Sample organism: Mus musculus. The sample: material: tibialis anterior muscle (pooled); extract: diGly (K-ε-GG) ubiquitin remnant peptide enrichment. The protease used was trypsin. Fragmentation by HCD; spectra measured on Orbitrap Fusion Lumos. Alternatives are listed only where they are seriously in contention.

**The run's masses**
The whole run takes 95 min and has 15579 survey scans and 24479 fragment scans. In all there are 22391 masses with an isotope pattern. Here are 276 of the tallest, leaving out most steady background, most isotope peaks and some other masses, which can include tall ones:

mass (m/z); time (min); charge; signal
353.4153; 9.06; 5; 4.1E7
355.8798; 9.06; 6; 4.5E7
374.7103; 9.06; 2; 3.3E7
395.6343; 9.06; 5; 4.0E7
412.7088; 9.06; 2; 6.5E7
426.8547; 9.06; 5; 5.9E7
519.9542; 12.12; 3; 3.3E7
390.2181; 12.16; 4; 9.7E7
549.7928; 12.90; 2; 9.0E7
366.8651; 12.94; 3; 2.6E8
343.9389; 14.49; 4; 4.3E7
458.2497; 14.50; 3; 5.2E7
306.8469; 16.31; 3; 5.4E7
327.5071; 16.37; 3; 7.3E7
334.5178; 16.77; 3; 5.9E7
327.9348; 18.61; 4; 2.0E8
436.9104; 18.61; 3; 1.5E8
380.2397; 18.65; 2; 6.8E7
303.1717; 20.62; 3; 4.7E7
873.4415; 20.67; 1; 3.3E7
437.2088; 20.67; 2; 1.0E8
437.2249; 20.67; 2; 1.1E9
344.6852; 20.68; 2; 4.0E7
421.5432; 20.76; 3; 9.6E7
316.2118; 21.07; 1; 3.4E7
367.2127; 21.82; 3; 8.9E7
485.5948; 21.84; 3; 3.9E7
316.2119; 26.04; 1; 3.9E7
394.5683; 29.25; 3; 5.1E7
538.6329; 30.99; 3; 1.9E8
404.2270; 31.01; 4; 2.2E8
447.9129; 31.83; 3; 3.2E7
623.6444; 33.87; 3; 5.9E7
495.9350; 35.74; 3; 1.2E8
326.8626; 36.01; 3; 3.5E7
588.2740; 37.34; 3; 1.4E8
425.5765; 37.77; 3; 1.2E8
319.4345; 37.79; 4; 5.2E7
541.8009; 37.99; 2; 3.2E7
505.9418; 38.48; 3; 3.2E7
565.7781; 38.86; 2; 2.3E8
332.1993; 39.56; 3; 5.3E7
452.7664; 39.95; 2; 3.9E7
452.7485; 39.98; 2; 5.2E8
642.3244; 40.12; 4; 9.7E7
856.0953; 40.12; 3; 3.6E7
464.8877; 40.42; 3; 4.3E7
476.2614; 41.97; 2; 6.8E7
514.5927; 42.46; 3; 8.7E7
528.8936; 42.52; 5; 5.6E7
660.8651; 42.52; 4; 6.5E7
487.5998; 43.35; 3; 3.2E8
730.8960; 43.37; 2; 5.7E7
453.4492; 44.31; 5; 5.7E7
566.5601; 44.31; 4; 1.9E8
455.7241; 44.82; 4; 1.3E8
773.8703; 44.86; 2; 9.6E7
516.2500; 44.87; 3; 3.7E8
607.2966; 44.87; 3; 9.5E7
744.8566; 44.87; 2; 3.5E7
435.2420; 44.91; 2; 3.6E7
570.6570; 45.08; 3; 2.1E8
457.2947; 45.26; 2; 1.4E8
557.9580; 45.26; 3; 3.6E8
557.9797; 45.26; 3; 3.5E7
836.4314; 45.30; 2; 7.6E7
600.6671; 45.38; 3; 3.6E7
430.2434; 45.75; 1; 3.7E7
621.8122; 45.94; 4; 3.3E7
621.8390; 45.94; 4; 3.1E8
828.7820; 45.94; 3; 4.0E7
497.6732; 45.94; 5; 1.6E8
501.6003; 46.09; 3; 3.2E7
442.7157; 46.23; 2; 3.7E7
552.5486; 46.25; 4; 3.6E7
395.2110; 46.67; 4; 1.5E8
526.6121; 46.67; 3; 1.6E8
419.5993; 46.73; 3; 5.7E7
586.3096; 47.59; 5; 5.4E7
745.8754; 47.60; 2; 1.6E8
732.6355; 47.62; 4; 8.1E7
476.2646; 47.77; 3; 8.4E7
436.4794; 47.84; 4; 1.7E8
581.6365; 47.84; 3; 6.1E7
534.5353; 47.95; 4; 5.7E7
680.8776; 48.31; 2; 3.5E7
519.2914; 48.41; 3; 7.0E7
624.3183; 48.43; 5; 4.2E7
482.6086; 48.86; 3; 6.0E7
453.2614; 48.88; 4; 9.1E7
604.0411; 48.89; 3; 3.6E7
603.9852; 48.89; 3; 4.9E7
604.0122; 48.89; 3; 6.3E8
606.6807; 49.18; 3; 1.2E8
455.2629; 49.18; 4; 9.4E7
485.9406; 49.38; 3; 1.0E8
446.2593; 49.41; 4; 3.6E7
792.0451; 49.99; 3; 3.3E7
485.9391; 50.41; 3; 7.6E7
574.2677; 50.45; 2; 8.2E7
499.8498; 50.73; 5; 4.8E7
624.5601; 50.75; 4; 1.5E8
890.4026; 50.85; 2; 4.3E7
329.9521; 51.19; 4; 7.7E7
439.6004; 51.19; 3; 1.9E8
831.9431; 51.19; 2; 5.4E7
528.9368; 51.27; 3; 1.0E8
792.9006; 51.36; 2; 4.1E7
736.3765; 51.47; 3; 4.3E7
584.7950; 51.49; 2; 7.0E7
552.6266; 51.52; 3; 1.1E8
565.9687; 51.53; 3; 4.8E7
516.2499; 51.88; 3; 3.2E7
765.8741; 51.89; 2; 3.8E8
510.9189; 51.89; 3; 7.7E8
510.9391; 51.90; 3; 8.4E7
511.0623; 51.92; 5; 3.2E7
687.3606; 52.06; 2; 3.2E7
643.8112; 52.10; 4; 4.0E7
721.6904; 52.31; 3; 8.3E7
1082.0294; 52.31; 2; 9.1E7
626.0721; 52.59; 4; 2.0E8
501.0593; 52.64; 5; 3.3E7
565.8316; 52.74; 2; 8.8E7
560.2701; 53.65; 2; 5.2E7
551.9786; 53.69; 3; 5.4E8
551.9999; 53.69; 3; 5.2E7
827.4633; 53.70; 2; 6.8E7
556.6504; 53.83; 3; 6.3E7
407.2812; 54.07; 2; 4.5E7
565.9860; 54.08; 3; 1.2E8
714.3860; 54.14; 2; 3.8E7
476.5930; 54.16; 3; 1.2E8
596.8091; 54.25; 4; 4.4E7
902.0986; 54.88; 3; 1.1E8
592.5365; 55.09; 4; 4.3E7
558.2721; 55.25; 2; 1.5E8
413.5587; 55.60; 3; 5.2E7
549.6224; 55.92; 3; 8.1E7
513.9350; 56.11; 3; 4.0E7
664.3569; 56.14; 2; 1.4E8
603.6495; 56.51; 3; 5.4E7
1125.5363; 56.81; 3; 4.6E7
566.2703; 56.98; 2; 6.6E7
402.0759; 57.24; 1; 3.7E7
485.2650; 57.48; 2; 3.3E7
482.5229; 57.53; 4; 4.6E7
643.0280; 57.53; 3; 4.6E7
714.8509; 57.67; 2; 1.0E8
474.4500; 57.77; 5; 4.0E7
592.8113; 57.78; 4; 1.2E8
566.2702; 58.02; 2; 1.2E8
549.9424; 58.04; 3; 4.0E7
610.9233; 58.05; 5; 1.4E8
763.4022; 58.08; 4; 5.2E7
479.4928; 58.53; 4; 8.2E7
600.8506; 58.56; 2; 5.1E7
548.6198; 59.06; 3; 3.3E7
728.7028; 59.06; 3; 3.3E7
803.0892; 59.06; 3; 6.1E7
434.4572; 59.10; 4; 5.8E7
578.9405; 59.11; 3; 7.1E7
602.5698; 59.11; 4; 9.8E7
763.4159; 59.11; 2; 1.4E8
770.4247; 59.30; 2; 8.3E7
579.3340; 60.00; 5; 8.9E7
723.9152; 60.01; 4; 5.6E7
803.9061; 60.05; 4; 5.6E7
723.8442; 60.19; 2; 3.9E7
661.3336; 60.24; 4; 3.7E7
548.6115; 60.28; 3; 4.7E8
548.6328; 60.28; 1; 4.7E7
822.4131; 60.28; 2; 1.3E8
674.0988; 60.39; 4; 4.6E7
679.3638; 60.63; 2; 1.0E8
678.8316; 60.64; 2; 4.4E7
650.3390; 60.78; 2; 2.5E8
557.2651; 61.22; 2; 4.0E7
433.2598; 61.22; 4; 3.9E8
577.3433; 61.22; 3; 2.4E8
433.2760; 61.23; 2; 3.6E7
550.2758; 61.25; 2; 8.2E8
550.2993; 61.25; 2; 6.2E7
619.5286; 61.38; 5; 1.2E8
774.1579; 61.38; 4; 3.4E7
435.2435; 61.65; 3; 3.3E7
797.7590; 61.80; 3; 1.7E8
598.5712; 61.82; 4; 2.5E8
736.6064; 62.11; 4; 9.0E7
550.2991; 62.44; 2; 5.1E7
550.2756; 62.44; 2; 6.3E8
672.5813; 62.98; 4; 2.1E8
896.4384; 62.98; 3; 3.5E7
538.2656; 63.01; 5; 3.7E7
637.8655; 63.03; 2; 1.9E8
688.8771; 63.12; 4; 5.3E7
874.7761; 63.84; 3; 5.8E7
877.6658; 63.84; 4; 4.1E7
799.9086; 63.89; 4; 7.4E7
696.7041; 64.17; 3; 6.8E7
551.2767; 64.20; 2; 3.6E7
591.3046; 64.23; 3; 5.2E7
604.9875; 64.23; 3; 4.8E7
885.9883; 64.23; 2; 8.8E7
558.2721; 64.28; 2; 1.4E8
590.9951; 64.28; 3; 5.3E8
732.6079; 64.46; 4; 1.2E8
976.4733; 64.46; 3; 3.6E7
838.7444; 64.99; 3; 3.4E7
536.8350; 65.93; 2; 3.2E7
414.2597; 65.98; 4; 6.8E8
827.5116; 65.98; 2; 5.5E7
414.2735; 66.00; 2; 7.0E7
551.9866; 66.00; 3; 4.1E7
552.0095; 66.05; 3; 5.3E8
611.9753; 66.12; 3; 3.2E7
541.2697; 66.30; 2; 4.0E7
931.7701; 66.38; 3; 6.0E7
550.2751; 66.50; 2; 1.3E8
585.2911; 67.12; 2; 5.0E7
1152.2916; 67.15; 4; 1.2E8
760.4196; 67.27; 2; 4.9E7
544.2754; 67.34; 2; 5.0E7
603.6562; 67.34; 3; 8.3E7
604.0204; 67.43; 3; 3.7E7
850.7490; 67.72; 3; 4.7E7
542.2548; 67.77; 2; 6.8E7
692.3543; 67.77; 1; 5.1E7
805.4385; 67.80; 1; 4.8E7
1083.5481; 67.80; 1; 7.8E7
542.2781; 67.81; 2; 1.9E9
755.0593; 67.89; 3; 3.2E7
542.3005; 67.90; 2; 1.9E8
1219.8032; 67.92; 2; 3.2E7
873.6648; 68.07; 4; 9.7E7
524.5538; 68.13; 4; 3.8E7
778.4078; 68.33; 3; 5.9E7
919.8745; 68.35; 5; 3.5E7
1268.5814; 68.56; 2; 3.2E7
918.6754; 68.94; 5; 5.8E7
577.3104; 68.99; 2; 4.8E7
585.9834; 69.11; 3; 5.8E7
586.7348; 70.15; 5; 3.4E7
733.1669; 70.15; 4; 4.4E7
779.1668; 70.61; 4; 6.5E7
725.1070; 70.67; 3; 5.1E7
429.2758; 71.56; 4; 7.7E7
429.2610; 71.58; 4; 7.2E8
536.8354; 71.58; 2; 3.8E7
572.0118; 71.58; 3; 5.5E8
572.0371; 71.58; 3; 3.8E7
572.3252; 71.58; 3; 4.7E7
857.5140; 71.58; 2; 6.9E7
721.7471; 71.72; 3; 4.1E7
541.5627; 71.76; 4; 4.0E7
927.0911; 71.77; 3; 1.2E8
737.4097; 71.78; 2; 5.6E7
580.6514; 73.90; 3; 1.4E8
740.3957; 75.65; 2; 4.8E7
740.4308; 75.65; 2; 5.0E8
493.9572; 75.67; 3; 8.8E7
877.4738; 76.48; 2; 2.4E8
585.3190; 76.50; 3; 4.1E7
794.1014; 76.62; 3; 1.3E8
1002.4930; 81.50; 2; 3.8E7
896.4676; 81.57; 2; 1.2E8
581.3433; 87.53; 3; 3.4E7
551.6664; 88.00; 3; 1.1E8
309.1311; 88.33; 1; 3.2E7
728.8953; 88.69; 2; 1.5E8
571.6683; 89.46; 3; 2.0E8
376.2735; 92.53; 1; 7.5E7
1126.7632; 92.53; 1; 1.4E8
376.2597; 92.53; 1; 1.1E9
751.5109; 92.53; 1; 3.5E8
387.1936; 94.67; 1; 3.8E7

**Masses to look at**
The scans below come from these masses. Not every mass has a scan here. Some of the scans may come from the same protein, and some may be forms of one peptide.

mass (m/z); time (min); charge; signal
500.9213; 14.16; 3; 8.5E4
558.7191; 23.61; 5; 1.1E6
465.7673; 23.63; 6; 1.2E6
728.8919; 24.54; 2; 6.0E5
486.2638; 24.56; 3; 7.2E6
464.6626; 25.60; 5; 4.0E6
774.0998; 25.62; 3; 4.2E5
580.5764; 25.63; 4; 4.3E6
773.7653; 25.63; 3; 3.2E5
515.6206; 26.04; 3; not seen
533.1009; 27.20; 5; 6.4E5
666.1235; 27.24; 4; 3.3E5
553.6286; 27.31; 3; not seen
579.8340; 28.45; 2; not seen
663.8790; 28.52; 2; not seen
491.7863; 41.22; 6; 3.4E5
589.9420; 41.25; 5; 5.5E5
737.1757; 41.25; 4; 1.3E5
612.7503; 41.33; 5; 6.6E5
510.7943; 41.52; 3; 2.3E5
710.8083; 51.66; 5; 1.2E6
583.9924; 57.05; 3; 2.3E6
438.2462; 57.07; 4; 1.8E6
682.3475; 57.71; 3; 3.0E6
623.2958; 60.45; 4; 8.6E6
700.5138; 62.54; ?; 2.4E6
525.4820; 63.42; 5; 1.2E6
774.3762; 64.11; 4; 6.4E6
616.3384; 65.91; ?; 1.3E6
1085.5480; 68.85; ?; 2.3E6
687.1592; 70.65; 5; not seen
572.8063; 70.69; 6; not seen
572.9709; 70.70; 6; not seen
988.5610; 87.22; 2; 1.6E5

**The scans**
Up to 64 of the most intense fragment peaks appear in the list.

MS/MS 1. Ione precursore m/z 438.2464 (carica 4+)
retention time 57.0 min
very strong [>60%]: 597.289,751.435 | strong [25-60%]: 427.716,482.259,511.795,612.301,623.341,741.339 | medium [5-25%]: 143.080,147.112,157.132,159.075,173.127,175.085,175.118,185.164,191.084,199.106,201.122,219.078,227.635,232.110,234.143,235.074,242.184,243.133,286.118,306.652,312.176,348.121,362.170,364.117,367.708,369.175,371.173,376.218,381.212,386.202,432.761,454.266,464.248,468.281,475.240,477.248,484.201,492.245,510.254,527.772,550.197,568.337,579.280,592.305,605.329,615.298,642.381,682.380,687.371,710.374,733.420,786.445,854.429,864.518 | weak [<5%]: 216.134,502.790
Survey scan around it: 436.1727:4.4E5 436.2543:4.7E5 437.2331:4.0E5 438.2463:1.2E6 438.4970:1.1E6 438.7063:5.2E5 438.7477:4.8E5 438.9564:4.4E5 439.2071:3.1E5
Best hit: EEKIDLSAIKIEFSK
ID confidence: 99%
Peak identities: 597.289 (b5-H2O), 751.435 (y6), 623.341 (y5), 511.795 (y9^2+), 482.259 (b4-H2O), 510.254 (y4), 432.761 (y7^2+), 468.281 (y8^2+), 381.212 (y3), 376.218 (y6^2+), 234.143 (y2), 173.127 (internal LS-CO), 864.518 (y7), 201.122 (internal LS), 147.112 (y1), 312.176 (y5^2+), 710.374 (b6-H2O), 369.175 (b3-H2O), 615.298 (b5), 367.708 (y6-NH3^2+), 159.075 (internal SA), 492.245 (y4-H2O), 242.184 (internal KI), 243.133 (internal IE), 605.329 (y5-H2O), 733.420 (y6-H2O), 568.337 (y10^2+), 502.790 (y9-H2O^2+), 216.134 (y2-H2O)

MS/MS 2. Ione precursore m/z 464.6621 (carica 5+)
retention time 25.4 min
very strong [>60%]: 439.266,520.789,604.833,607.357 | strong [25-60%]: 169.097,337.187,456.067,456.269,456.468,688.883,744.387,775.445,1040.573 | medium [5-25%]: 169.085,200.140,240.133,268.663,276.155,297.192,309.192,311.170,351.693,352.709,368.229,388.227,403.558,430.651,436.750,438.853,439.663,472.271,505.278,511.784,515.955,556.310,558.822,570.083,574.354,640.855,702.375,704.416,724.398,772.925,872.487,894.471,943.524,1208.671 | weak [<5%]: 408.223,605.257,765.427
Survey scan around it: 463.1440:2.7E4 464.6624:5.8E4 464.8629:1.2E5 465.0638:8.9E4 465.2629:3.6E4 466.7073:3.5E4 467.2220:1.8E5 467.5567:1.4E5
Best hit: KPAAAPAPAPAPAPAPAKPK[GG]EEK
ID confidence: 95%
Peak identities: 520.789 (b12^2+), 439.266 (b5), 604.833 (b14^2+), 607.357 (b7), 744.387 (y5), 169.097 (internal PA), 688.883 (b16^2+), 337.187 (internal APAP), 1040.573 (b12), 775.445 (b9), 505.278 (internal PAPAPA), 436.750 (b10^2+), 556.310 (b13^2+), 943.524 (b11), 472.271 (b11^2+), 297.192 (b3), 772.925 (y14^2+), 872.487 (b10), 268.663 (b6^2+), 240.133 (internal PAA), 403.558 (y10^3+), 724.398 (b17^2+), 311.170 (internal PAAA), 352.709 (b8^2+), 1208.671 (b14), 200.140 (internal AK), 511.784 (b12-H2O^2+), 368.229 (b4), 276.155 (y2), 388.227 (b9^2+), 704.416 (b8), 408.223 (internal PAAAP), 765.427 (internal PAKPK[GG]E)

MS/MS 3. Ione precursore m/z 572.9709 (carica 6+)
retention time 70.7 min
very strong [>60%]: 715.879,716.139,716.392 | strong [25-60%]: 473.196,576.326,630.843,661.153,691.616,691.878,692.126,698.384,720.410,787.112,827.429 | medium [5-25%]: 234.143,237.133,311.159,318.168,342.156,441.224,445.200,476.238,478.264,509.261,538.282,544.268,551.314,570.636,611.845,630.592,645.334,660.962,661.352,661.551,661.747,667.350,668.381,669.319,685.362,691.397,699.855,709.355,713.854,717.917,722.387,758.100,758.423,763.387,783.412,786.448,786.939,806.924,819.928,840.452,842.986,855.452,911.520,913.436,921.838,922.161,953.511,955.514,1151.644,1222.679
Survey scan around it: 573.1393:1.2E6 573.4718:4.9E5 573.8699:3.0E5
Best hit: MGFHVPPFC[Carbamidomethyl]SISHLHLHVIAPVKEFGFLSK as its M+1 isotope
ID confidence: 99%
Peak identities: 473.196 (b4), 827.429 (y7), 698.384 (y6), 576.326 (y10^2+), 720.410 (y19^3+), 787.112 (y21^3+), 611.845 (y11^2+), 342.156 (internal GFH), 955.514 (y8), 445.200 (a4), 441.224 (internal GFHV), 1151.644 (y10), 840.452 (y22^3+), 668.381 (y12^2+), 551.314 (y5), 234.143 (y2), 691.397 (y18^3+), 717.917 (y13^2+), 786.448 (y14^2+), 911.520 (y16^2+), 669.319 (b6), 478.264 (y8^2+), 921.838 (y24^3+), 1222.679 (y11), 758.100 (y20^3+), 913.436 (b8), 842.986 (y15^2+)

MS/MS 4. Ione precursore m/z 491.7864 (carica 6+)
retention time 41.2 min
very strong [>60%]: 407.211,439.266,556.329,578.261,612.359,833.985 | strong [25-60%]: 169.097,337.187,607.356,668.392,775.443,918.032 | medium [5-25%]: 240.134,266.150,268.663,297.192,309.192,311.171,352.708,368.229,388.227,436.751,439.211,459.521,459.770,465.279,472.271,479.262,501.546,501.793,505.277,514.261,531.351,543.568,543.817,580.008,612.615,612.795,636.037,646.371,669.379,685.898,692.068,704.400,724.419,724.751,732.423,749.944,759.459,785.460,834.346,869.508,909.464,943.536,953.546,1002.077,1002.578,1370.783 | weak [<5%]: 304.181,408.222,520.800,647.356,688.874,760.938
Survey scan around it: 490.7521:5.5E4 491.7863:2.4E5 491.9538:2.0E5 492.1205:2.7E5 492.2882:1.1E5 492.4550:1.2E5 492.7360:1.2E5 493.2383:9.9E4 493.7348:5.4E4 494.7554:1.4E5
Relative to scan 2, the neutral mass is about 626.40 Da heavier. Shared peaks include scan 2's b8, b8^2+, b9, b9^2+, b10^2+, b11, b11^2+ and b12^2+. Moved by the same mass, divided by the ion's charge: scan 2's y5 to 1370.783 (y12 here), y10^3+ to 612.359 (y17^3+ here).
Best hit: KPAAAPAPAPAPAPAPAKPKEEKIDLSAIK
ID confidence: 99%
Peak identities: 439.266 (b5), 556.329 (y15^3+), 612.359 (y17^3+), 833.985 (y15^2+), 607.356 (b7), 337.187 (internal APAP), 169.097 (internal PA), 918.032 (y17^2+), 775.443 (b9), 668.392 (y19^3+), 505.277 (internal PAPAPA), 472.271 (b11^2+), 685.898 (y12^2+), 268.663 (b6^2+), 436.751 (b10^2+), 580.008 (y16^3+), 1002.578 (y19^2+ isotope), 297.192 (b3), 646.371 (y6), 869.508 (y16^2+), 368.229 (b4), 1002.077 (y19^2+), 240.134 (internal PAA), 759.459 (y7), 1370.783 (y12), 749.944 (y13^2+), 785.460 (y14^2+), 704.400 (b8), 388.227 (b9^2+), 352.708 (b8^2+), 311.171 (internal PAAA), 692.068 (y20^3+), 953.546 (y18^2+), 636.037 (y18^3+), 266.150 (internal PAP), 531.351 (y5), 943.536 (b11), 465.279 (internal PAPAK), 479.262 (internal PAAAPA), 408.222 (internal PAAAP), 520.800 (b12^2+), 304.181 (b7^2+)

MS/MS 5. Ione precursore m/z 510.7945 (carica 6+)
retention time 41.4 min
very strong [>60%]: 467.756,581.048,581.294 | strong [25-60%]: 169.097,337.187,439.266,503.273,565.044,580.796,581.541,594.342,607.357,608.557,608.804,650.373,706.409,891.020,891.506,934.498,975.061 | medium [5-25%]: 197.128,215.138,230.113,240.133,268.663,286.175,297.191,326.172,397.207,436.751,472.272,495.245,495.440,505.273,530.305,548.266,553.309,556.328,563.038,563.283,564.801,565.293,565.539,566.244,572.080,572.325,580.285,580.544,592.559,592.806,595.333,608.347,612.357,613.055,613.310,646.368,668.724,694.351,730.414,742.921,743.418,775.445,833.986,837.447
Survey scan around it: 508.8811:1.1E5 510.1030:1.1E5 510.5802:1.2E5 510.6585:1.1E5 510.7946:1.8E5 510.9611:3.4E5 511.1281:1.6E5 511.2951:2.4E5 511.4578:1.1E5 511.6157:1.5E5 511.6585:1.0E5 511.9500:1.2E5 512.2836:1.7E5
Best hit: KPAAAPAPAPAPAPAPAKPK[GG]EEKIDLSAIK
ID confidence: 45%
Also possible: KPAAAPAPAPAPAPAPAKPKEEKIDLSAIK[GG] (25%); KPAAAPAPAPAPAPAPAKPKEEK[GG]IDLSAIK (15%)
The site of the modification is ambiguous.
Peak identities, taking the likeliest candidate: 439.266 (b5), 594.342 (y15^3+), 650.373 (y17^3+), 607.357 (b7), 337.187 (internal APAP), 891.020 (y15^2+), 706.409 (y19^3+), 975.061 (y17^2+), 505.273 (internal PAPAPA), 775.445 (b9), 743.418 (y12^2+ isotope), 742.921 (y12^2+), 472.272 (b11^2+), 436.751 (b10^2+), 646.368 (y6), 297.191 (b3), 240.133 (internal PAA), 268.663 (b6^2+)

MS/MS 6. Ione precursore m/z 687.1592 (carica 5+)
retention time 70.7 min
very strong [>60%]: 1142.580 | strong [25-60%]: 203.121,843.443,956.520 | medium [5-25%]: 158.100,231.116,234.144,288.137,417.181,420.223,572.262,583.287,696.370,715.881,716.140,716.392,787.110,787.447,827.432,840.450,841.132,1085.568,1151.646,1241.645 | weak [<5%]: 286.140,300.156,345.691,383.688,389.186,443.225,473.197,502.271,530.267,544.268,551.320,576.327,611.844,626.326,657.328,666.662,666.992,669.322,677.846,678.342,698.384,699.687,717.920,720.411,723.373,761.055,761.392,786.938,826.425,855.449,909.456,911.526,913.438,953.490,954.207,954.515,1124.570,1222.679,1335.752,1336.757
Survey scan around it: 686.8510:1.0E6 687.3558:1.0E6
Best hit: MGFHVPPFC[Carbamidomethyl]SISHLHLHVIAPVKEFGFLSK
ID confidence: 90%
Peak identities: 583.287 (b15^3+), 572.262 (b5), 787.447 (y21^3+ isotope), 234.144 (y2), 1151.646 (y10), 827.432 (y7), 840.450 (y22^3+), 787.110 (y21^3+), 698.384 (y6), 913.438 (b8), 669.322 (b6), 761.392 (b20^3+ isotope), 720.411 (y19^3+), 544.268 (a5), 473.197 (b4), 666.992 (b17^3+ isotope), 576.327 (y10^2+), 699.687 (b18^3+), 761.055 (b20^3+), 611.844 (y11^2+), 1222.679 (y11), 383.688 (b7^2+), 717.920 (y13^2+), 551.320 (y5), 666.662 (b17^3+), 826.425 (b22^3+), 1336.757 (y12 isotope), 911.526 (y16^2+), 1335.752 (y12)
Likely interfering peptide: MVGEIFIYWSK (2+), giving 231.116 (b2), 288.137 (b3), 417.181 (b4), 420.223 (y3), 530.267 (b5), 696.370 (y5), 843.443 (y6), 956.520 (y7), 1085.568 (y8), 1142.580 (y9)

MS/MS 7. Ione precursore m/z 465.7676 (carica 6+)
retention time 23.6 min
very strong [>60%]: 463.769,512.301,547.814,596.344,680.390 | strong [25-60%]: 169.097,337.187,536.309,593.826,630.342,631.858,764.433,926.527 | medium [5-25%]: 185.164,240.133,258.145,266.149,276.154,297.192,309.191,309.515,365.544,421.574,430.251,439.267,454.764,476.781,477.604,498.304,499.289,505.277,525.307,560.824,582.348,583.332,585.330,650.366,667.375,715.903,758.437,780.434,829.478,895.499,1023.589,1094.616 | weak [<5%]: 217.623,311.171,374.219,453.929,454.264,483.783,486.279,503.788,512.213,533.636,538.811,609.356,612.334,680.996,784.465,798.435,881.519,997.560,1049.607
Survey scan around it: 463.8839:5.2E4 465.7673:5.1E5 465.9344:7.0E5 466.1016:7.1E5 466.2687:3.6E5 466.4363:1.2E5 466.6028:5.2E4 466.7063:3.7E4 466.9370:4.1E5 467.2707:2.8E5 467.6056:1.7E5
Best hit: K[GG]DVKKPAAAPAPAPAPAPAPAKPKEEK
ID confidence: 65%
Also possible: KDVK[GG]KPAAAPAPAPAPAPAPAKPKEEK (20%); KDVKK[GG]PAAAPAPAPAPAPAPAKPKEEK (10%)
The site of the modification is ambiguous.
Peak identities, taking the likeliest candidate: 596.344 (b11^2+), 680.390 (b13^2+), 463.769 (y8^2+), 512.301 (b9^2+), 547.814 (y10^2+), 631.858 (y12^2+), 337.187 (internal APAP), 169.097 (internal PA), 764.433 (b15^2+), 926.527 (y8), 630.342 (y5), 365.544 (y10^3+), 715.903 (y14^2+), 505.277 (internal PAPAPA), 499.289 (y9^2+), 477.604 (y14^3+), 1094.616 (y10), 421.574 (y12^3+), 583.332 (y11^2+), 585.330 (b4), 758.437 (y6), 240.133 (internal PAA), 829.478 (y7), 667.375 (y13^2+), 276.154 (y2), 560.824 (b10^2+), 266.149 (internal PAP), 476.781 (b8^2+), 454.764 (y8-H2O^2+), 309.515 (y8^3+), 430.251 (b12^3+), 297.192 (internal KPA), 1023.589 (b9), 258.145 (y2-H2O), 612.334 (y5-H2O), 503.788 (b9-NH3^2+), 997.560 (y9), 881.519 (b7), 374.219 (b10^3+), 454.264 (b13^3+ isotope), 311.171 (internal PAAA), 533.636 (y16^3+), 486.279 (b14^3+), 538.811 (y10-H2O^2+), 453.929 (b13^3+)

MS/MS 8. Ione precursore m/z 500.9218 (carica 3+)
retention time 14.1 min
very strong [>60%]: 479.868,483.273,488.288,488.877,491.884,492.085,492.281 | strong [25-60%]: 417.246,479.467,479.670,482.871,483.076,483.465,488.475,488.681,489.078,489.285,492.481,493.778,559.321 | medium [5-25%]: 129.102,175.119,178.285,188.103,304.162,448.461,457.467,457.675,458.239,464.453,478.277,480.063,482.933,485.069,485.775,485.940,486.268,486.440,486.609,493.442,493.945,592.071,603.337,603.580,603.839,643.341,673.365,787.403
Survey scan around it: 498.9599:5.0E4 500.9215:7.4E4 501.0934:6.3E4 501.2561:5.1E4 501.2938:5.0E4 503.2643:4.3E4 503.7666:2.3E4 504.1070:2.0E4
Best hit: NTK[GG]QQNNAALER
ID confidence: 99%
Peak identities: 488.288 (y4), 559.321 (y5), 417.246 (y3), 673.365 (y6), 188.103 (a2), 175.119 (y1), 643.341 (y10^2+), 304.162 (y2), 787.403 (y7), 458.239 (b3)

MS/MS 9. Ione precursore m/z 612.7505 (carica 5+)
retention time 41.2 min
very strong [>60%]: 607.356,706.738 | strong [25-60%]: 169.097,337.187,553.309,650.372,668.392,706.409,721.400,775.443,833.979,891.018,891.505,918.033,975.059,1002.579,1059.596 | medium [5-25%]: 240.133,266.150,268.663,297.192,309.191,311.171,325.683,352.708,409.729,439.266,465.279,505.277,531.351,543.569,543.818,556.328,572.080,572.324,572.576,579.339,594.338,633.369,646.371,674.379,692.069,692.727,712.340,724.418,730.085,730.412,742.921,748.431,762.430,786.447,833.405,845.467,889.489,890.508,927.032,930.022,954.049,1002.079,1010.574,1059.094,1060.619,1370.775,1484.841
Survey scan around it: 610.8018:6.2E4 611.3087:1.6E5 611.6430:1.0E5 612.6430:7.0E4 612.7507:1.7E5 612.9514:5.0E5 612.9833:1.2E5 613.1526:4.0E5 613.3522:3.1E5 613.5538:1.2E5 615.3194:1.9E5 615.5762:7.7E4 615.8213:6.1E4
Against scan 4, this peptide measures about 114.04 Da heavier. Shared peaks include that scan's b3, b5, b6^2+, b7, b8^2+, b9, y5 and y6. Shifted by that mass, divided by the ion's charge: scan 4's y12 to 1484.841, y12^2+ to 742.921, y15^2+ to 891.018, y15^3+ to 594.338, y17^2+ to 975.059.
Best hit: KPAAAPAPAPAPAPAPAKPK[GG]EEKIDLSAIK
ID confidence: 55%
Also possible: KPAAAPAPAPAPAPAPAKPKEEK[GG]IDLSAIK (25%); KPAAAPAPAPAPAPAPAK[GG]PKEEKIDLSAIK (5%); K[GG]PAAAPAPAPAPAPAPAKPKEEKIDLSAIK (5%)
The site of the modification is ambiguous.
Peak identities, taking the likeliest candidate: 607.356 (b7), 706.738 (y19^3+ isotope), 169.097 (internal PA), 706.409 (y19^3+), 975.059 (y17^2+), 650.372 (y17^3+), 918.033 (y16-NH3^2+), 775.443 (b9), 337.187 (internal APAP), 891.018 (y15^2+), 1002.579 (y18-NH3^2+ isotope), 1059.596 (y19^2+ isotope), 833.979 (y14-NH3^2+), 1002.079 (y18-NH3^2+), 1059.094 (y19^2+), 762.430 (y21^3+), 439.266 (b5), 724.418 (b17^2+), 352.708 (b8^2+), 594.338 (y15^3+), 240.133 (internal PAA), 297.192 (b3), 742.921 (y12^2+), 505.277 (internal PAPAPA), 266.150 (internal PAP), 730.085 (y20^3+), 531.351 (y5), 1010.574 (y18^2+), 1484.841 (y12), 311.171 (internal PAAA), 465.279 (internal PAPAK), 268.663 (b6^2+), 1370.775 (y11-NH3), 646.371 (y6)

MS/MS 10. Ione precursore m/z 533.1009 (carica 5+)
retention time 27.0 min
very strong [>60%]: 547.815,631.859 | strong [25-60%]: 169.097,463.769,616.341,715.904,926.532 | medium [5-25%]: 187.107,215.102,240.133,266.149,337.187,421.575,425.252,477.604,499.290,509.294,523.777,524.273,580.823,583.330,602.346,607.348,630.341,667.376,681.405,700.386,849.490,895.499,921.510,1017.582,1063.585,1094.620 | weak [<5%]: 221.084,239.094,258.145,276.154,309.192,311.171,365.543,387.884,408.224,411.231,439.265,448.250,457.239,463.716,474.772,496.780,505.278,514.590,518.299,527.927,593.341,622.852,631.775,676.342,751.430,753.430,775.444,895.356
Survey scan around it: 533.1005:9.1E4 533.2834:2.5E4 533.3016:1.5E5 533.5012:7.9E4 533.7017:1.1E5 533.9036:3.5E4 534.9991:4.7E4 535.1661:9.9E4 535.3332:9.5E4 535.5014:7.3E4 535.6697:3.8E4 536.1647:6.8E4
Best hit: DVK[GG]KPAAAPAPAPAPAPAPAKPKEEK
ID confidence: 95%
Also possible: DVKK[GG]PAAAPAPAPAPAPAPAKPKEEK (5%)
The site of the modification is ambiguous.
Peak identities, taking the likeliest candidate: 631.859 (y12^2+), 547.815 (y10^2+), 616.341 (b12^2+), 715.904 (y14^2+), 169.097 (internal PA), 463.769 (y8^2+), 926.532 (y8), 421.575 (y12^3+), 337.187 (internal APAP), 1094.620 (y10), 477.604 (y14^3+), 895.499 (b8), 1063.585 (b10), 187.107 (a2), 849.490 (y25^3+), 583.330 (y11^2+), 580.823 (b11^2+), 667.376 (y13^2+), 700.386 (b14^2+), 630.341 (y5), 240.133 (internal PAA), 607.348 (b12-H2O^2+), 266.149 (internal PAP), 523.777 (b10-NH3^2+), 215.102 (b2), 499.290 (y9^2+), 505.278 (internal PAPAPA), 496.780 (b9^2+), 753.430 (b6), 457.239 (b3), 276.154 (y2), 751.430 (y15^2+), 258.145 (y2-H2O), 365.543 (y10^3+), 622.852 (y12-H2O^2+), 311.171 (internal PAAA), 411.231 (b12^3+), 408.224 (internal PAAAP), 448.250 (b8^2+)

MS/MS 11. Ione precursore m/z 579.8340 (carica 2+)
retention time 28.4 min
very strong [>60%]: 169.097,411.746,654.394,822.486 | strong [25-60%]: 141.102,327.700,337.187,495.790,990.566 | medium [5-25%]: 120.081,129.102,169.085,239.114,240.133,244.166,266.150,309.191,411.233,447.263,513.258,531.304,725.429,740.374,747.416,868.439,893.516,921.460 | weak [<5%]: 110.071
Best hit: PAPAPAPAK[GG]PK
ID confidence: 98%
Peak identities: 822.486 (y7), 411.746 (y7^2+), 169.097 (b2), 654.394 (y5), 141.102 (a2), 495.790 (y9^2+), 990.566 (y9), 337.187 (b4), 327.700 (y5^2+), 411.233 (internal PAK[GG]), 266.150 (b3), 893.516 (y8), 309.191 (a4), 244.166 (y2), 447.263 (y8^2+), 725.429 (y6), 240.133 (internal APA), 531.304 (y10^2+), 129.102 (y1-H2O)

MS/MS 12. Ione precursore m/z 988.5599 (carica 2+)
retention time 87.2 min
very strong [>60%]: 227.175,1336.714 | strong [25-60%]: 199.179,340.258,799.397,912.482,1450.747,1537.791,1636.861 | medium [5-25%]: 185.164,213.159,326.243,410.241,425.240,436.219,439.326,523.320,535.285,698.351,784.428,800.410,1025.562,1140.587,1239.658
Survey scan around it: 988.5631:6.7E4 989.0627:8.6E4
Best hit: unassigned

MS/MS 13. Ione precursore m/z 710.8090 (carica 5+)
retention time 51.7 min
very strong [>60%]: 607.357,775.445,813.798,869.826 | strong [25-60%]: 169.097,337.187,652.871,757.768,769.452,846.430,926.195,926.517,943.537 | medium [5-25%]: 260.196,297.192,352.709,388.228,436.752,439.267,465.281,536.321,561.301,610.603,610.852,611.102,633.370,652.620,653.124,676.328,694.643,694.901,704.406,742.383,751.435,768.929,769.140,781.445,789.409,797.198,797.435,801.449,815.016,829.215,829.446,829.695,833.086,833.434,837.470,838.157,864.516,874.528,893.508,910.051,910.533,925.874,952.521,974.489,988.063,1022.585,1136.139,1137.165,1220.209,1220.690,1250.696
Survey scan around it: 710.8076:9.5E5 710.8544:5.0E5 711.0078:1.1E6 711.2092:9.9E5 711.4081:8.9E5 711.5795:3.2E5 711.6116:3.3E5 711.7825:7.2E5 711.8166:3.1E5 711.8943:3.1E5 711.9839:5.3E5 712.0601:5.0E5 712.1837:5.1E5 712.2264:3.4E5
Against scan 4, the neutral mass is about 604.33 Da heavier. Shared peaks include that scan's b5, b7, b8, b8^2+, b9, b9^2+, b10^2+ and b11. Shifted by that mass, divided by the ion's charge: scan 4's y6 to 1250.696 (y11 here), y12^2+ to 988.063 (y17^2+ here), y15^2+ to 1136.139 (y20^2+ here), y15^3+ to 757.768 (y20^3+ here), y16^3+ to 781.445 (y21^3+ here).
Best hit: KPAAAPAPAPAPAPAPAKPKEEKIDLSAIKIEFSK
ID confidence: 99%
Peak identities: 775.445 (b9), 813.798 (y22^3+), 607.357 (b7), 869.826 (y24^3+), 169.097 (internal PA), 757.768 (y20^3+), 943.537 (b11), 337.187 (internal APAP), 926.517 (b11-NH3), 1136.139 (y20^2+), 925.874 (y26^3+), 1220.209 (y22^2+), 988.063 (y17^2+), 352.709 (b8^2+), 439.267 (b5), 837.470 (y23^3+), 436.752 (b10^2+), 893.508 (y25^3+), 1250.696 (y11), 1022.585 (y9), 388.228 (b9^2+), 297.192 (b3), 781.445 (y21^3+), 704.406 (b8), 465.281 (internal PAPAK), 751.435 (y6), 536.321 (b6), 864.516 (y7)

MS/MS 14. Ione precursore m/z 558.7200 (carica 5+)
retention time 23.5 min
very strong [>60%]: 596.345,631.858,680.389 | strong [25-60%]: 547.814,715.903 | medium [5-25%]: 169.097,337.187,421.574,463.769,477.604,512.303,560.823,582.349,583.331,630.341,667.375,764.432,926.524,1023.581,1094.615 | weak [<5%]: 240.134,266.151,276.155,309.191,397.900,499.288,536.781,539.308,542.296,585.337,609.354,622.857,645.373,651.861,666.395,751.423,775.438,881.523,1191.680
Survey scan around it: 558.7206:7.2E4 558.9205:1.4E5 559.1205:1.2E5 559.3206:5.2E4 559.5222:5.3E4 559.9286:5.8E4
Compared with scan 10, the neutral mass is about 128.10 Da heavier. The peaks in common include scan 10's y10^2+, y11^2+, y12^2+, y12^3+, y13^2+, y14^2+, y14^3+ and y15^2+. Shifted by that mass, divided by the ion's charge: scan 10's b3 to 585.337 (b4 here), b6 to 881.523 (b7 here), b8 to 1023.581 (b9 here), b8^2+ to 512.303 (b9^2+ here), b9^2+ to 560.823 (b10^2+ here).
Best hit: KDVK[GG]KPAAAPAPAPAPAPAPAKPKEEK
ID confidence: 65%
Also possible: K[GG]DVKKPAAAPAPAPAPAPAPAKPKEEK (20%); KDVKK[GG]PAAAPAPAPAPAPAPAKPKEEK (15%)
The site of the modification is ambiguous.
Peak identities, taking the likeliest candidate: 596.345 (b11^2+), 631.858 (y12^2+), 680.389 (b13^2+), 547.814 (y10^2+), 715.903 (y14^2+), 169.097 (internal PA), 477.604 (y14^3+), 1094.615 (y10), 926.524 (y8), 463.769 (y8^2+), 337.187 (internal APAP), 512.303 (b9^2+), 667.375 (y13^2+), 764.432 (b15^2+), 583.331 (y11^2+), 421.574 (y12^3+), 560.823 (b10^2+), 1023.581 (b9), 630.341 (y5), 276.155 (y2), 1191.680 (b11), 585.337 (b4), 266.151 (internal PAP), 240.134 (internal PAA), 499.288 (y9^2+), 622.857 (y12-H2O^2+), 751.423 (y15^2+), 539.308 (y10-NH3^2+), 397.900 (b11^3+), 881.523 (b7)

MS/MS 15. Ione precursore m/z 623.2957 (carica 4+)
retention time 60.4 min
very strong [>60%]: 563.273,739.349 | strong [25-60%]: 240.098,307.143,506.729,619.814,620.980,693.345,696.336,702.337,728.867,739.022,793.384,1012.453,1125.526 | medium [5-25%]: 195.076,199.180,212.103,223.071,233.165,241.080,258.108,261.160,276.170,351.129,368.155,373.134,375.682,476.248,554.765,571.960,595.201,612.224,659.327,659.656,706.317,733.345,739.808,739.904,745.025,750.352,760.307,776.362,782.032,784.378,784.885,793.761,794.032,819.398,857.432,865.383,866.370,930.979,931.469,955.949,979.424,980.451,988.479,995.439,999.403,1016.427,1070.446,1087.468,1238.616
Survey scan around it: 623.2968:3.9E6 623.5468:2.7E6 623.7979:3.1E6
Best hit: EQQEDFKEAFLLFDRTGEC[Carbamidomethyl]K
ID confidence: 99%
Peak identities: 563.273 (y9^2+), 793.384 (y13^2+), 619.814 (y10^2+), 693.345 (y11^2+), 240.098 (b2-H2O), 506.729 (y8^2+), 1012.453 (y8), 307.143 (y2), 728.867 (y12^2+), 620.980 (y15^3+), 1125.526 (y9), 702.337 (y17^3+), 659.656 (y16^3+ isotope), 368.155 (b3-H2O), 865.383 (y7), 782.032 (b19^3+), 1016.427 (b8-H2O), 745.025 (y18^3+), 659.327 (y16^3+), 857.432 (y14^2+), 258.108 (b2), 375.682 (y6^2+), 571.960 (y14^3+), 233.165 (internal FL-CO), 612.224 (b5-H2O), 988.479 (y16^2+), 1087.468 (b9-H2O), 784.885 (y13-NH3^2+), 995.439 (y8-NH3), 750.352 (y6), 373.134 (internal QED), 1238.616 (y10), 784.378 (y13-H2O^2+), 930.979 (y15^2+), 241.080 (b2-NH3), 476.248 (internal FKEA), 261.160 (internal FL), 276.170 (internal FK), 554.765 (y9-NH3^2+)

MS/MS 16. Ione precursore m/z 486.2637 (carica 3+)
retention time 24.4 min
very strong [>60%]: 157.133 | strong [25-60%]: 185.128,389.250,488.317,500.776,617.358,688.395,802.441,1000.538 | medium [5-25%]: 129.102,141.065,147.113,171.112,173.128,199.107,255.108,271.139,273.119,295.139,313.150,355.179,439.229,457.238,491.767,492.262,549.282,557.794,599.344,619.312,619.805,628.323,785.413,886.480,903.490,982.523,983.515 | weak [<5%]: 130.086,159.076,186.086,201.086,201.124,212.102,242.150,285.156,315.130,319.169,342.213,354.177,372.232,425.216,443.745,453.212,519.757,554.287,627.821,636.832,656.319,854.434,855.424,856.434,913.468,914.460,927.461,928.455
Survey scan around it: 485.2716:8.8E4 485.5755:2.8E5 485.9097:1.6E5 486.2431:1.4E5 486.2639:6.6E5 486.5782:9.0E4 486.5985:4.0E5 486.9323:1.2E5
Best hit: ALGTNPTNAEVK[GG]K
ID confidence: 99%
Peak identities: 157.133 (a2), 802.441 (y6), 1000.538 (y8), 500.776 (y8^2+), 688.395 (y5), 488.317 (y3), 185.128 (b2), 389.250 (y2), 617.358 (y4), 171.112 (internal LG), 903.490 (y7), 457.238 (b5), 785.413 (y6-NH3), 255.108 (internal GTN-H2O), 983.515 (y8-NH3), 492.262 (y8-NH3^2+), 141.065 (internal GT-H2O), 439.229 (b5-H2O), 147.113 (y1), 491.767 (y8-H2O^2+), 273.119 (internal GTN), 628.323 (y11-NH3^2+), 599.344 (y4-H2O), 557.794 (y9^2+), 549.282 (y9-NH3^2+), 129.102 (y1-H2O), 982.523 (y8-H2O), 199.107 (internal PT), 313.150 (internal TNP), 295.139 (internal TNP-H2O), 242.150 (b3), 627.821 (y11-H2O^2+), 636.832 (y11^2+), 130.086 (y1-NH3), 212.102 (internal NP), 315.130 (internal NAE), 201.086 (internal AE), 342.213 (internal VK[GG]), 186.086 (internal NA), 159.076 (internal GT), 554.287 (b6)

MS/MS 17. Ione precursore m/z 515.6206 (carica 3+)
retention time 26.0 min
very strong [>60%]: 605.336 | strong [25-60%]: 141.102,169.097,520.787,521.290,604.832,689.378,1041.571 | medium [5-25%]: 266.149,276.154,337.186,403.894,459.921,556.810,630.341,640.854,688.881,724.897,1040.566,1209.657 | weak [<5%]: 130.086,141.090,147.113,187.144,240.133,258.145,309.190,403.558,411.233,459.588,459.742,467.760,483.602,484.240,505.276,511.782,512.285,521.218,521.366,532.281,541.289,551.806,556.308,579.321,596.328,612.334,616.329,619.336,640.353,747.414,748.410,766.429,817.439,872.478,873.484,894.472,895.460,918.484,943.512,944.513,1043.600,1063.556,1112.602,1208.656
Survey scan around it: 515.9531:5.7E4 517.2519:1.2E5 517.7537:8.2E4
Against scan 11, the neutral mass is about 386.19 Da heavier. The peaks in common include that scan's b2, b3 and b4. Moved by the same mass, divided by the ion's charge: scan 11's y2 to 630.341 (y5 here), y5 to 1040.566 (y8 here), y5^2+ to 520.787 (y8^2+ here), y7 to 1208.656 (y10 here), y7^2+ to 604.832 (y10^2+ here).
Best hit: PAPAPAPAK[GG]PKEEK
ID confidence: 99%
Peak identities: 169.097 (b2), 141.102 (a2), 604.832 (y10^2+), 520.787 (y8^2+), 337.186 (b4), 630.341 (y5), 1040.566 (y8), 266.149 (b3), 276.154 (y2), 688.881 (y12^2+), 240.133 (internal APA), 411.233 (internal PAK[GG]), 596.328 (y10-NH3^2+), 640.353 (y11^2+), 556.308 (y9^2+), 579.321 (internal PAPAK[GG]), 309.190 (a4), 505.276 (b6), 258.145 (y2-H2O), 147.113 (y1), 873.484 (y6 isotope), 872.478 (y6), 1208.656 (y10), 459.588 (y12^3+), 511.782 (y8-H2O^2+), 943.512 (y7), 612.334 (y5-H2O), 484.240 (internal PKEE), 130.086 (y1-NH3)

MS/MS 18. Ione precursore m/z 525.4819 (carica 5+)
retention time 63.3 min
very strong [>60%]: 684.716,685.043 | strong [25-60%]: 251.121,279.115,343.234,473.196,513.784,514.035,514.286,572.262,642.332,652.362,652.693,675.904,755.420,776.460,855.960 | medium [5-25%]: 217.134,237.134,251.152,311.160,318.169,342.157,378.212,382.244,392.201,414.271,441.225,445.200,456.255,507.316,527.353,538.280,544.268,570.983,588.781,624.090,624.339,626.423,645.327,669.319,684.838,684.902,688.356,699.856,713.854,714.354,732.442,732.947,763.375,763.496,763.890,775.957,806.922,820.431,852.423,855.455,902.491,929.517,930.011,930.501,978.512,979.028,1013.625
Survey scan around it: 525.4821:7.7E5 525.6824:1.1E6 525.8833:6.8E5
Compared with scan 6, the neutral mass is about 808.39 Da lighter. Recurring here: that scan's b4, b5 and b6. Moved by the same mass, divided by the ion's charge: that scan's y12 to 527.353 (y5 here), y22^3+ to 570.983 (y15^3+ here).
Best hit: MGFHVPPFC[Carbamidomethyl]SISHLHLHVIAPVK
ID confidence: 99%
Peak identities: 684.716 (y18^3+), 652.693 (y17^3+ isotope), 473.196 (b4), 572.262 (b5), 343.234 (y3), 675.904 (y12^2+), 776.460 (y14^2+ isotope), 652.362 (y17^3+), 342.157 (internal GFH), 775.957 (y14^2+), 414.271 (y4), 445.200 (a4), 527.353 (y5), 544.268 (a5), 441.225 (internal GFHV), 570.983 (y15^3+), 626.423 (y6), 930.011 (y16^2+ isotope), 669.319 (b6), 1013.625 (y9), 732.947 (y13^2+ isotope), 929.517 (y16^2+), 382.244 (y7^2+), 732.442 (y13^2+), 507.316 (y9^2+)

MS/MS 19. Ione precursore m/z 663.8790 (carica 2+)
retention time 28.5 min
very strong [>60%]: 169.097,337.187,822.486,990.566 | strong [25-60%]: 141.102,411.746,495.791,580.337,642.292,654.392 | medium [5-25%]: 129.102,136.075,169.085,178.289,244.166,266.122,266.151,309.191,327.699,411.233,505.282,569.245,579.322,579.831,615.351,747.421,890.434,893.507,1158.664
Compared with scan 11, the neutral mass is about 168.09 Da heavier. Shared peaks include scan 11's b4, y2, y5, y7, y7^2+, y8, y9 and y9^2+. Shifted by that mass, divided by the ion's charge: that scan's y10^2+ to 615.351 (y12^2+ here).
Best hit: PAPAPAPAPAK[GG]PK
ID confidence: 99%
Peak identities: 990.566 (y9), 822.486 (y7), 169.097 (b2), 337.187 (b4), 495.791 (y9^2+), 411.746 (y7^2+), 580.337 (y11^2+ isotope), 141.102 (a2), 654.392 (y5), 579.831 (y11^2+), 266.151 (b3), 1158.664 (y11), 579.322 (internal PAPAK[GG]), 309.191 (a4), 893.507 (y8), 615.351 (y12^2+), 244.166 (y2), 505.282 (b6), 129.102 (y1-H2O), 411.233 (internal PAK[GG])

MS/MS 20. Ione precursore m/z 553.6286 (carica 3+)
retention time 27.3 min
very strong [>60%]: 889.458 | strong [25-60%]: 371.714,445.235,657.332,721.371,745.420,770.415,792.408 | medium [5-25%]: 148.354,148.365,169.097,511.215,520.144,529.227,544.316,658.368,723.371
Best hit: VGK[GG]SGNIPAGTTVDTK
ID confidence: 90%
Peak identities: 889.458 (y9), 445.235 (y9^2+), 770.415 (b7), 657.332 (b6), 792.408 (y8), 721.371 (y7), 169.097 (internal PA)

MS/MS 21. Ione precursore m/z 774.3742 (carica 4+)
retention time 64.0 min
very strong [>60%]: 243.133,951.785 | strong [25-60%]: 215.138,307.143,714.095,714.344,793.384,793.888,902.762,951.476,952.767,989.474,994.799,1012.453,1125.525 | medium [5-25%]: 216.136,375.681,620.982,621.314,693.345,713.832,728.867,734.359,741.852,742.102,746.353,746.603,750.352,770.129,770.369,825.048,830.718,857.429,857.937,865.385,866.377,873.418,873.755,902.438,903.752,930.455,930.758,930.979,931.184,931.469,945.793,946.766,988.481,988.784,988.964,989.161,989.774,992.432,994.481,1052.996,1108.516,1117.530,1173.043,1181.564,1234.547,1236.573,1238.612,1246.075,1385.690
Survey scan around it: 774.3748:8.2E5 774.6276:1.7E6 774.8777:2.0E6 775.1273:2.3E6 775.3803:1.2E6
Against scan 15, this peptide measures about 604.31 Da heavier. Shared peaks include that scan's y10, y11^2+, y12^2+, y13^2+, y14^2+, y15^2+, y15^3+ and y16^2+.
Best hit: IEFSKEQQEDFKEAFLLFDRTGEC[Carbamidomethyl]K
ID confidence: 99%
Peak identities: 243.133 (b2), 215.138 (a2), 1012.453 (y8), 793.888 (y13^2+ isotope), 793.384 (y13^2+), 307.143 (y2), 1125.525 (y9), 994.481 (y24^3+), 873.755 (y21^3+ isotope), 621.314 (y15^3+ isotope), 988.481 (y16^2+), 902.438 (y22^3+), 746.353 (b12-H2O^2+), 857.937 (y14^2+ isotope), 865.385 (y7), 728.867 (y12^2+), 1238.612 (y10), 620.982 (y15^3+), 750.352 (y6), 1234.547 (b10), 857.429 (y14^2+), 1052.996 (y17^2+), 873.418 (y21^3+), 1108.516 (y9-NH3), 375.681 (y6^2+), 930.979 (y15^2+), 1236.573 (y20-H2O^2+), 1385.690 (y11), 830.718 (y20^3+), 734.359 (b6), 693.345 (y11^2+), 770.129 (prec-NH3^4+)

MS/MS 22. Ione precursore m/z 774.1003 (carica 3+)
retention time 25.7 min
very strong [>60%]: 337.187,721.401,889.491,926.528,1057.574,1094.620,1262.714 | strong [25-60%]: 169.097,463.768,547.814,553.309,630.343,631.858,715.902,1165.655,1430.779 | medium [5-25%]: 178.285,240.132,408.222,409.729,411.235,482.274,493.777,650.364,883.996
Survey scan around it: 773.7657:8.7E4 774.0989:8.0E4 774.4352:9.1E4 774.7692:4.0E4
Best hit: K[GG]PAAAPAPAPAPAPAPAKPKEEK as its M+1 isotope
ID confidence: 95%
Peak identities: 1094.620 (y10), 889.491 (b9), 1262.714 (y12), 1057.574 (b11), 721.401 (b7), 926.528 (y8), 337.187 (internal APAP), 631.858 (y12^2+), 169.097 (internal PA), 547.814 (y10^2+), 553.309 (b5), 715.902 (y14^2+), 630.343 (y5), 463.768 (y8^2+), 1165.655 (y11), 1430.779 (y14), 883.996 (y18^2+), 411.235 (b3), 409.729 (b8^2+), 493.777 (b10^2+), 482.274 (b4), 240.132 (internal PAA), 650.364 (b6), 408.222 (internal PAAAP)

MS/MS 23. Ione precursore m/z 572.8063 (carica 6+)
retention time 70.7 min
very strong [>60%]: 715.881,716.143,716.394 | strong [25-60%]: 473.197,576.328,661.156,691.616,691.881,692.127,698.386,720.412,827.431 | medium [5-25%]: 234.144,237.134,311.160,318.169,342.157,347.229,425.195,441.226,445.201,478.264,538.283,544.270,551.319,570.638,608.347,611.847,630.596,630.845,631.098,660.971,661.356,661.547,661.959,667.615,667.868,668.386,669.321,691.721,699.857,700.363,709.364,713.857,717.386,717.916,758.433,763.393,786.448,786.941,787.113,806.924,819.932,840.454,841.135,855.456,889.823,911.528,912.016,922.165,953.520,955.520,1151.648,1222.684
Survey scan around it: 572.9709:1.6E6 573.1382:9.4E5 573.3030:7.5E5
Same neutral mass as scan 6, at another charge and at about the same time. Recurring here: that scan's y10^2+, y11, y11^2+, y13^2+, y16^2+, y19^3+, y21^3+ and y22^3+.
Best hit: MGFHVPPFC[Carbamidomethyl]SISHLHLHVIAPVKEFGFLSK
ID confidence: 99%
Peak identities: 473.197 (b4), 827.431 (y7), 698.386 (y6), 576.328 (y10^2+), 720.412 (y19^3+), 787.113 (y21^3+), 342.157 (internal GFH), 611.847 (y11^2+), 955.520 (y8), 1151.648 (y10), 840.454 (y22^3+), 445.201 (a4), 441.226 (internal GFHV), 668.386 (y12^2+), 551.319 (y5), 234.144 (y2), 717.916 (y13^2+), 786.448 (y14^2+), 669.321 (b6), 347.229 (y3), 911.528 (y16^2+), 478.264 (y8^2+), 1222.684 (y11)

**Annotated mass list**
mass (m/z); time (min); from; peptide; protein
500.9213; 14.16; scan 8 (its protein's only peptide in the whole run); NTK[GG]QQNNAALER; Clic5 (rests on one peptide)
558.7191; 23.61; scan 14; KDVK[GG]KPAAAPAPAPAPAPAPAKPKEEK (site uncertain); Myl1
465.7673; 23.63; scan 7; K[GG]DVKKPAAAPAPAPAPAPAPAKPKEEK (site uncertain); Myl1
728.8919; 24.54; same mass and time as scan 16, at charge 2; ALGTNPTNAEVK[GG]K; Myl1
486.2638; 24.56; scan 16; ALGTNPTNAEVK[GG]K; Myl1
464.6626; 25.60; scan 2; KPAAAPAPAPAPAPAPAKPK[GG]EEK; Myl1
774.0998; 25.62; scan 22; K[GG]PAAAPAPAPAPAPAPAKPKEEK as its M+1 isotope; Myl1
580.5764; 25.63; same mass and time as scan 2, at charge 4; KPAAAPAPAPAPAPAPAKPK[GG]EEK; Myl1
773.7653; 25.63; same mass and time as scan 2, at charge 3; KPAAAPAPAPAPAPAPAKPK[GG]EEK; Myl1
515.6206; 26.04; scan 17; PAPAPAPAK[GG]PKEEK; Myl1
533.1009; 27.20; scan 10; DVK[GG]KPAAAPAPAPAPAPAPAKPKEEK (site uncertain); Myl1
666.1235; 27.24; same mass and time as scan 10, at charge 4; DVK[GG]KPAAAPAPAPAPAPAPAKPKEEK (site uncertain); Myl1
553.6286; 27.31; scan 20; VGK[GG]SGNIPAGTTVDTK; Ago2
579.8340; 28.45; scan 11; PAPAPAPAK[GG]PK; Myl1
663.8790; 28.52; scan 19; PAPAPAPAPAK[GG]PK; Myl1
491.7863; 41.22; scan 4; KPAAAPAPAPAPAPAPAKPKEEKIDLSAIK; Myl1
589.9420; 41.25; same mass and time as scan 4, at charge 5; KPAAAPAPAPAPAPAPAKPKEEKIDLSAIK; Myl1
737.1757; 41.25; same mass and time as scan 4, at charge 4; KPAAAPAPAPAPAPAPAKPKEEKIDLSAIK; Myl1
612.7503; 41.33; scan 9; KPAAAPAPAPAPAPAPAKPK[GG]EEKIDLSAIK (site uncertain); Myl1
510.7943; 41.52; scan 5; KPAAAPAPAPAPAPAPAKPK[GG]EEKIDLSAIK (site uncertain); Myl1
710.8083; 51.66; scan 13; KPAAAPAPAPAPAPAPAKPKEEKIDLSAIKIEFSK; Myl1
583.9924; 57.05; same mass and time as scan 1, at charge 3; EEKIDLSAIKIEFSK; Myl1
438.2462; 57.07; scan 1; EEKIDLSAIKIEFSK; Myl1
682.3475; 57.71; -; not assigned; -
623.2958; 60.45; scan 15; EQQEDFKEAFLLFDRTGEC[Carbamidomethyl]K; Myl1
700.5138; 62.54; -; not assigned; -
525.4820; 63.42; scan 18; MGFHVPPFC[Carbamidomethyl]SISHLHLHVIAPVK; Hint3
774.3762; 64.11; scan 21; IEFSKEQQEDFKEAFLLFDRTGEC[Carbamidomethyl]K; Myl1
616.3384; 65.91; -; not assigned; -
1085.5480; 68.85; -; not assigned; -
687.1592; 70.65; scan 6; MGFHVPPFC[Carbamidomethyl]SISHLHLHVIAPVKEFGFLSK; Hint3
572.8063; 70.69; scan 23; MGFHVPPFC[Carbamidomethyl]SISHLHLHVIAPVKEFGFLSK; Hint3
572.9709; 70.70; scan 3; MGFHVPPFC[Carbamidomethyl]SISHLHLHVIAPVKEFGFLSK as its M+1 isotope; Hint3
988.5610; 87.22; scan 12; not assigned; -

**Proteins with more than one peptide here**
- Scans 1, 2, 4, 5, 7, 9, 10, 11, 13, 14, 15, 16, 17, 19, 21 and 22: 12 peptides of Myosin light chain 1/3, skeletal muscle isoform (Myl1, P05977). These scans cover residues 5-63 and 75-87 of its 188 residues.
- Scans 3, 6, 18 and 23: 2 peptides of Adenosine 5'-monophosphoramidase HINT3 (Hint3, Q9CPS6). These scans cover residues 114-143 of its 165 residues.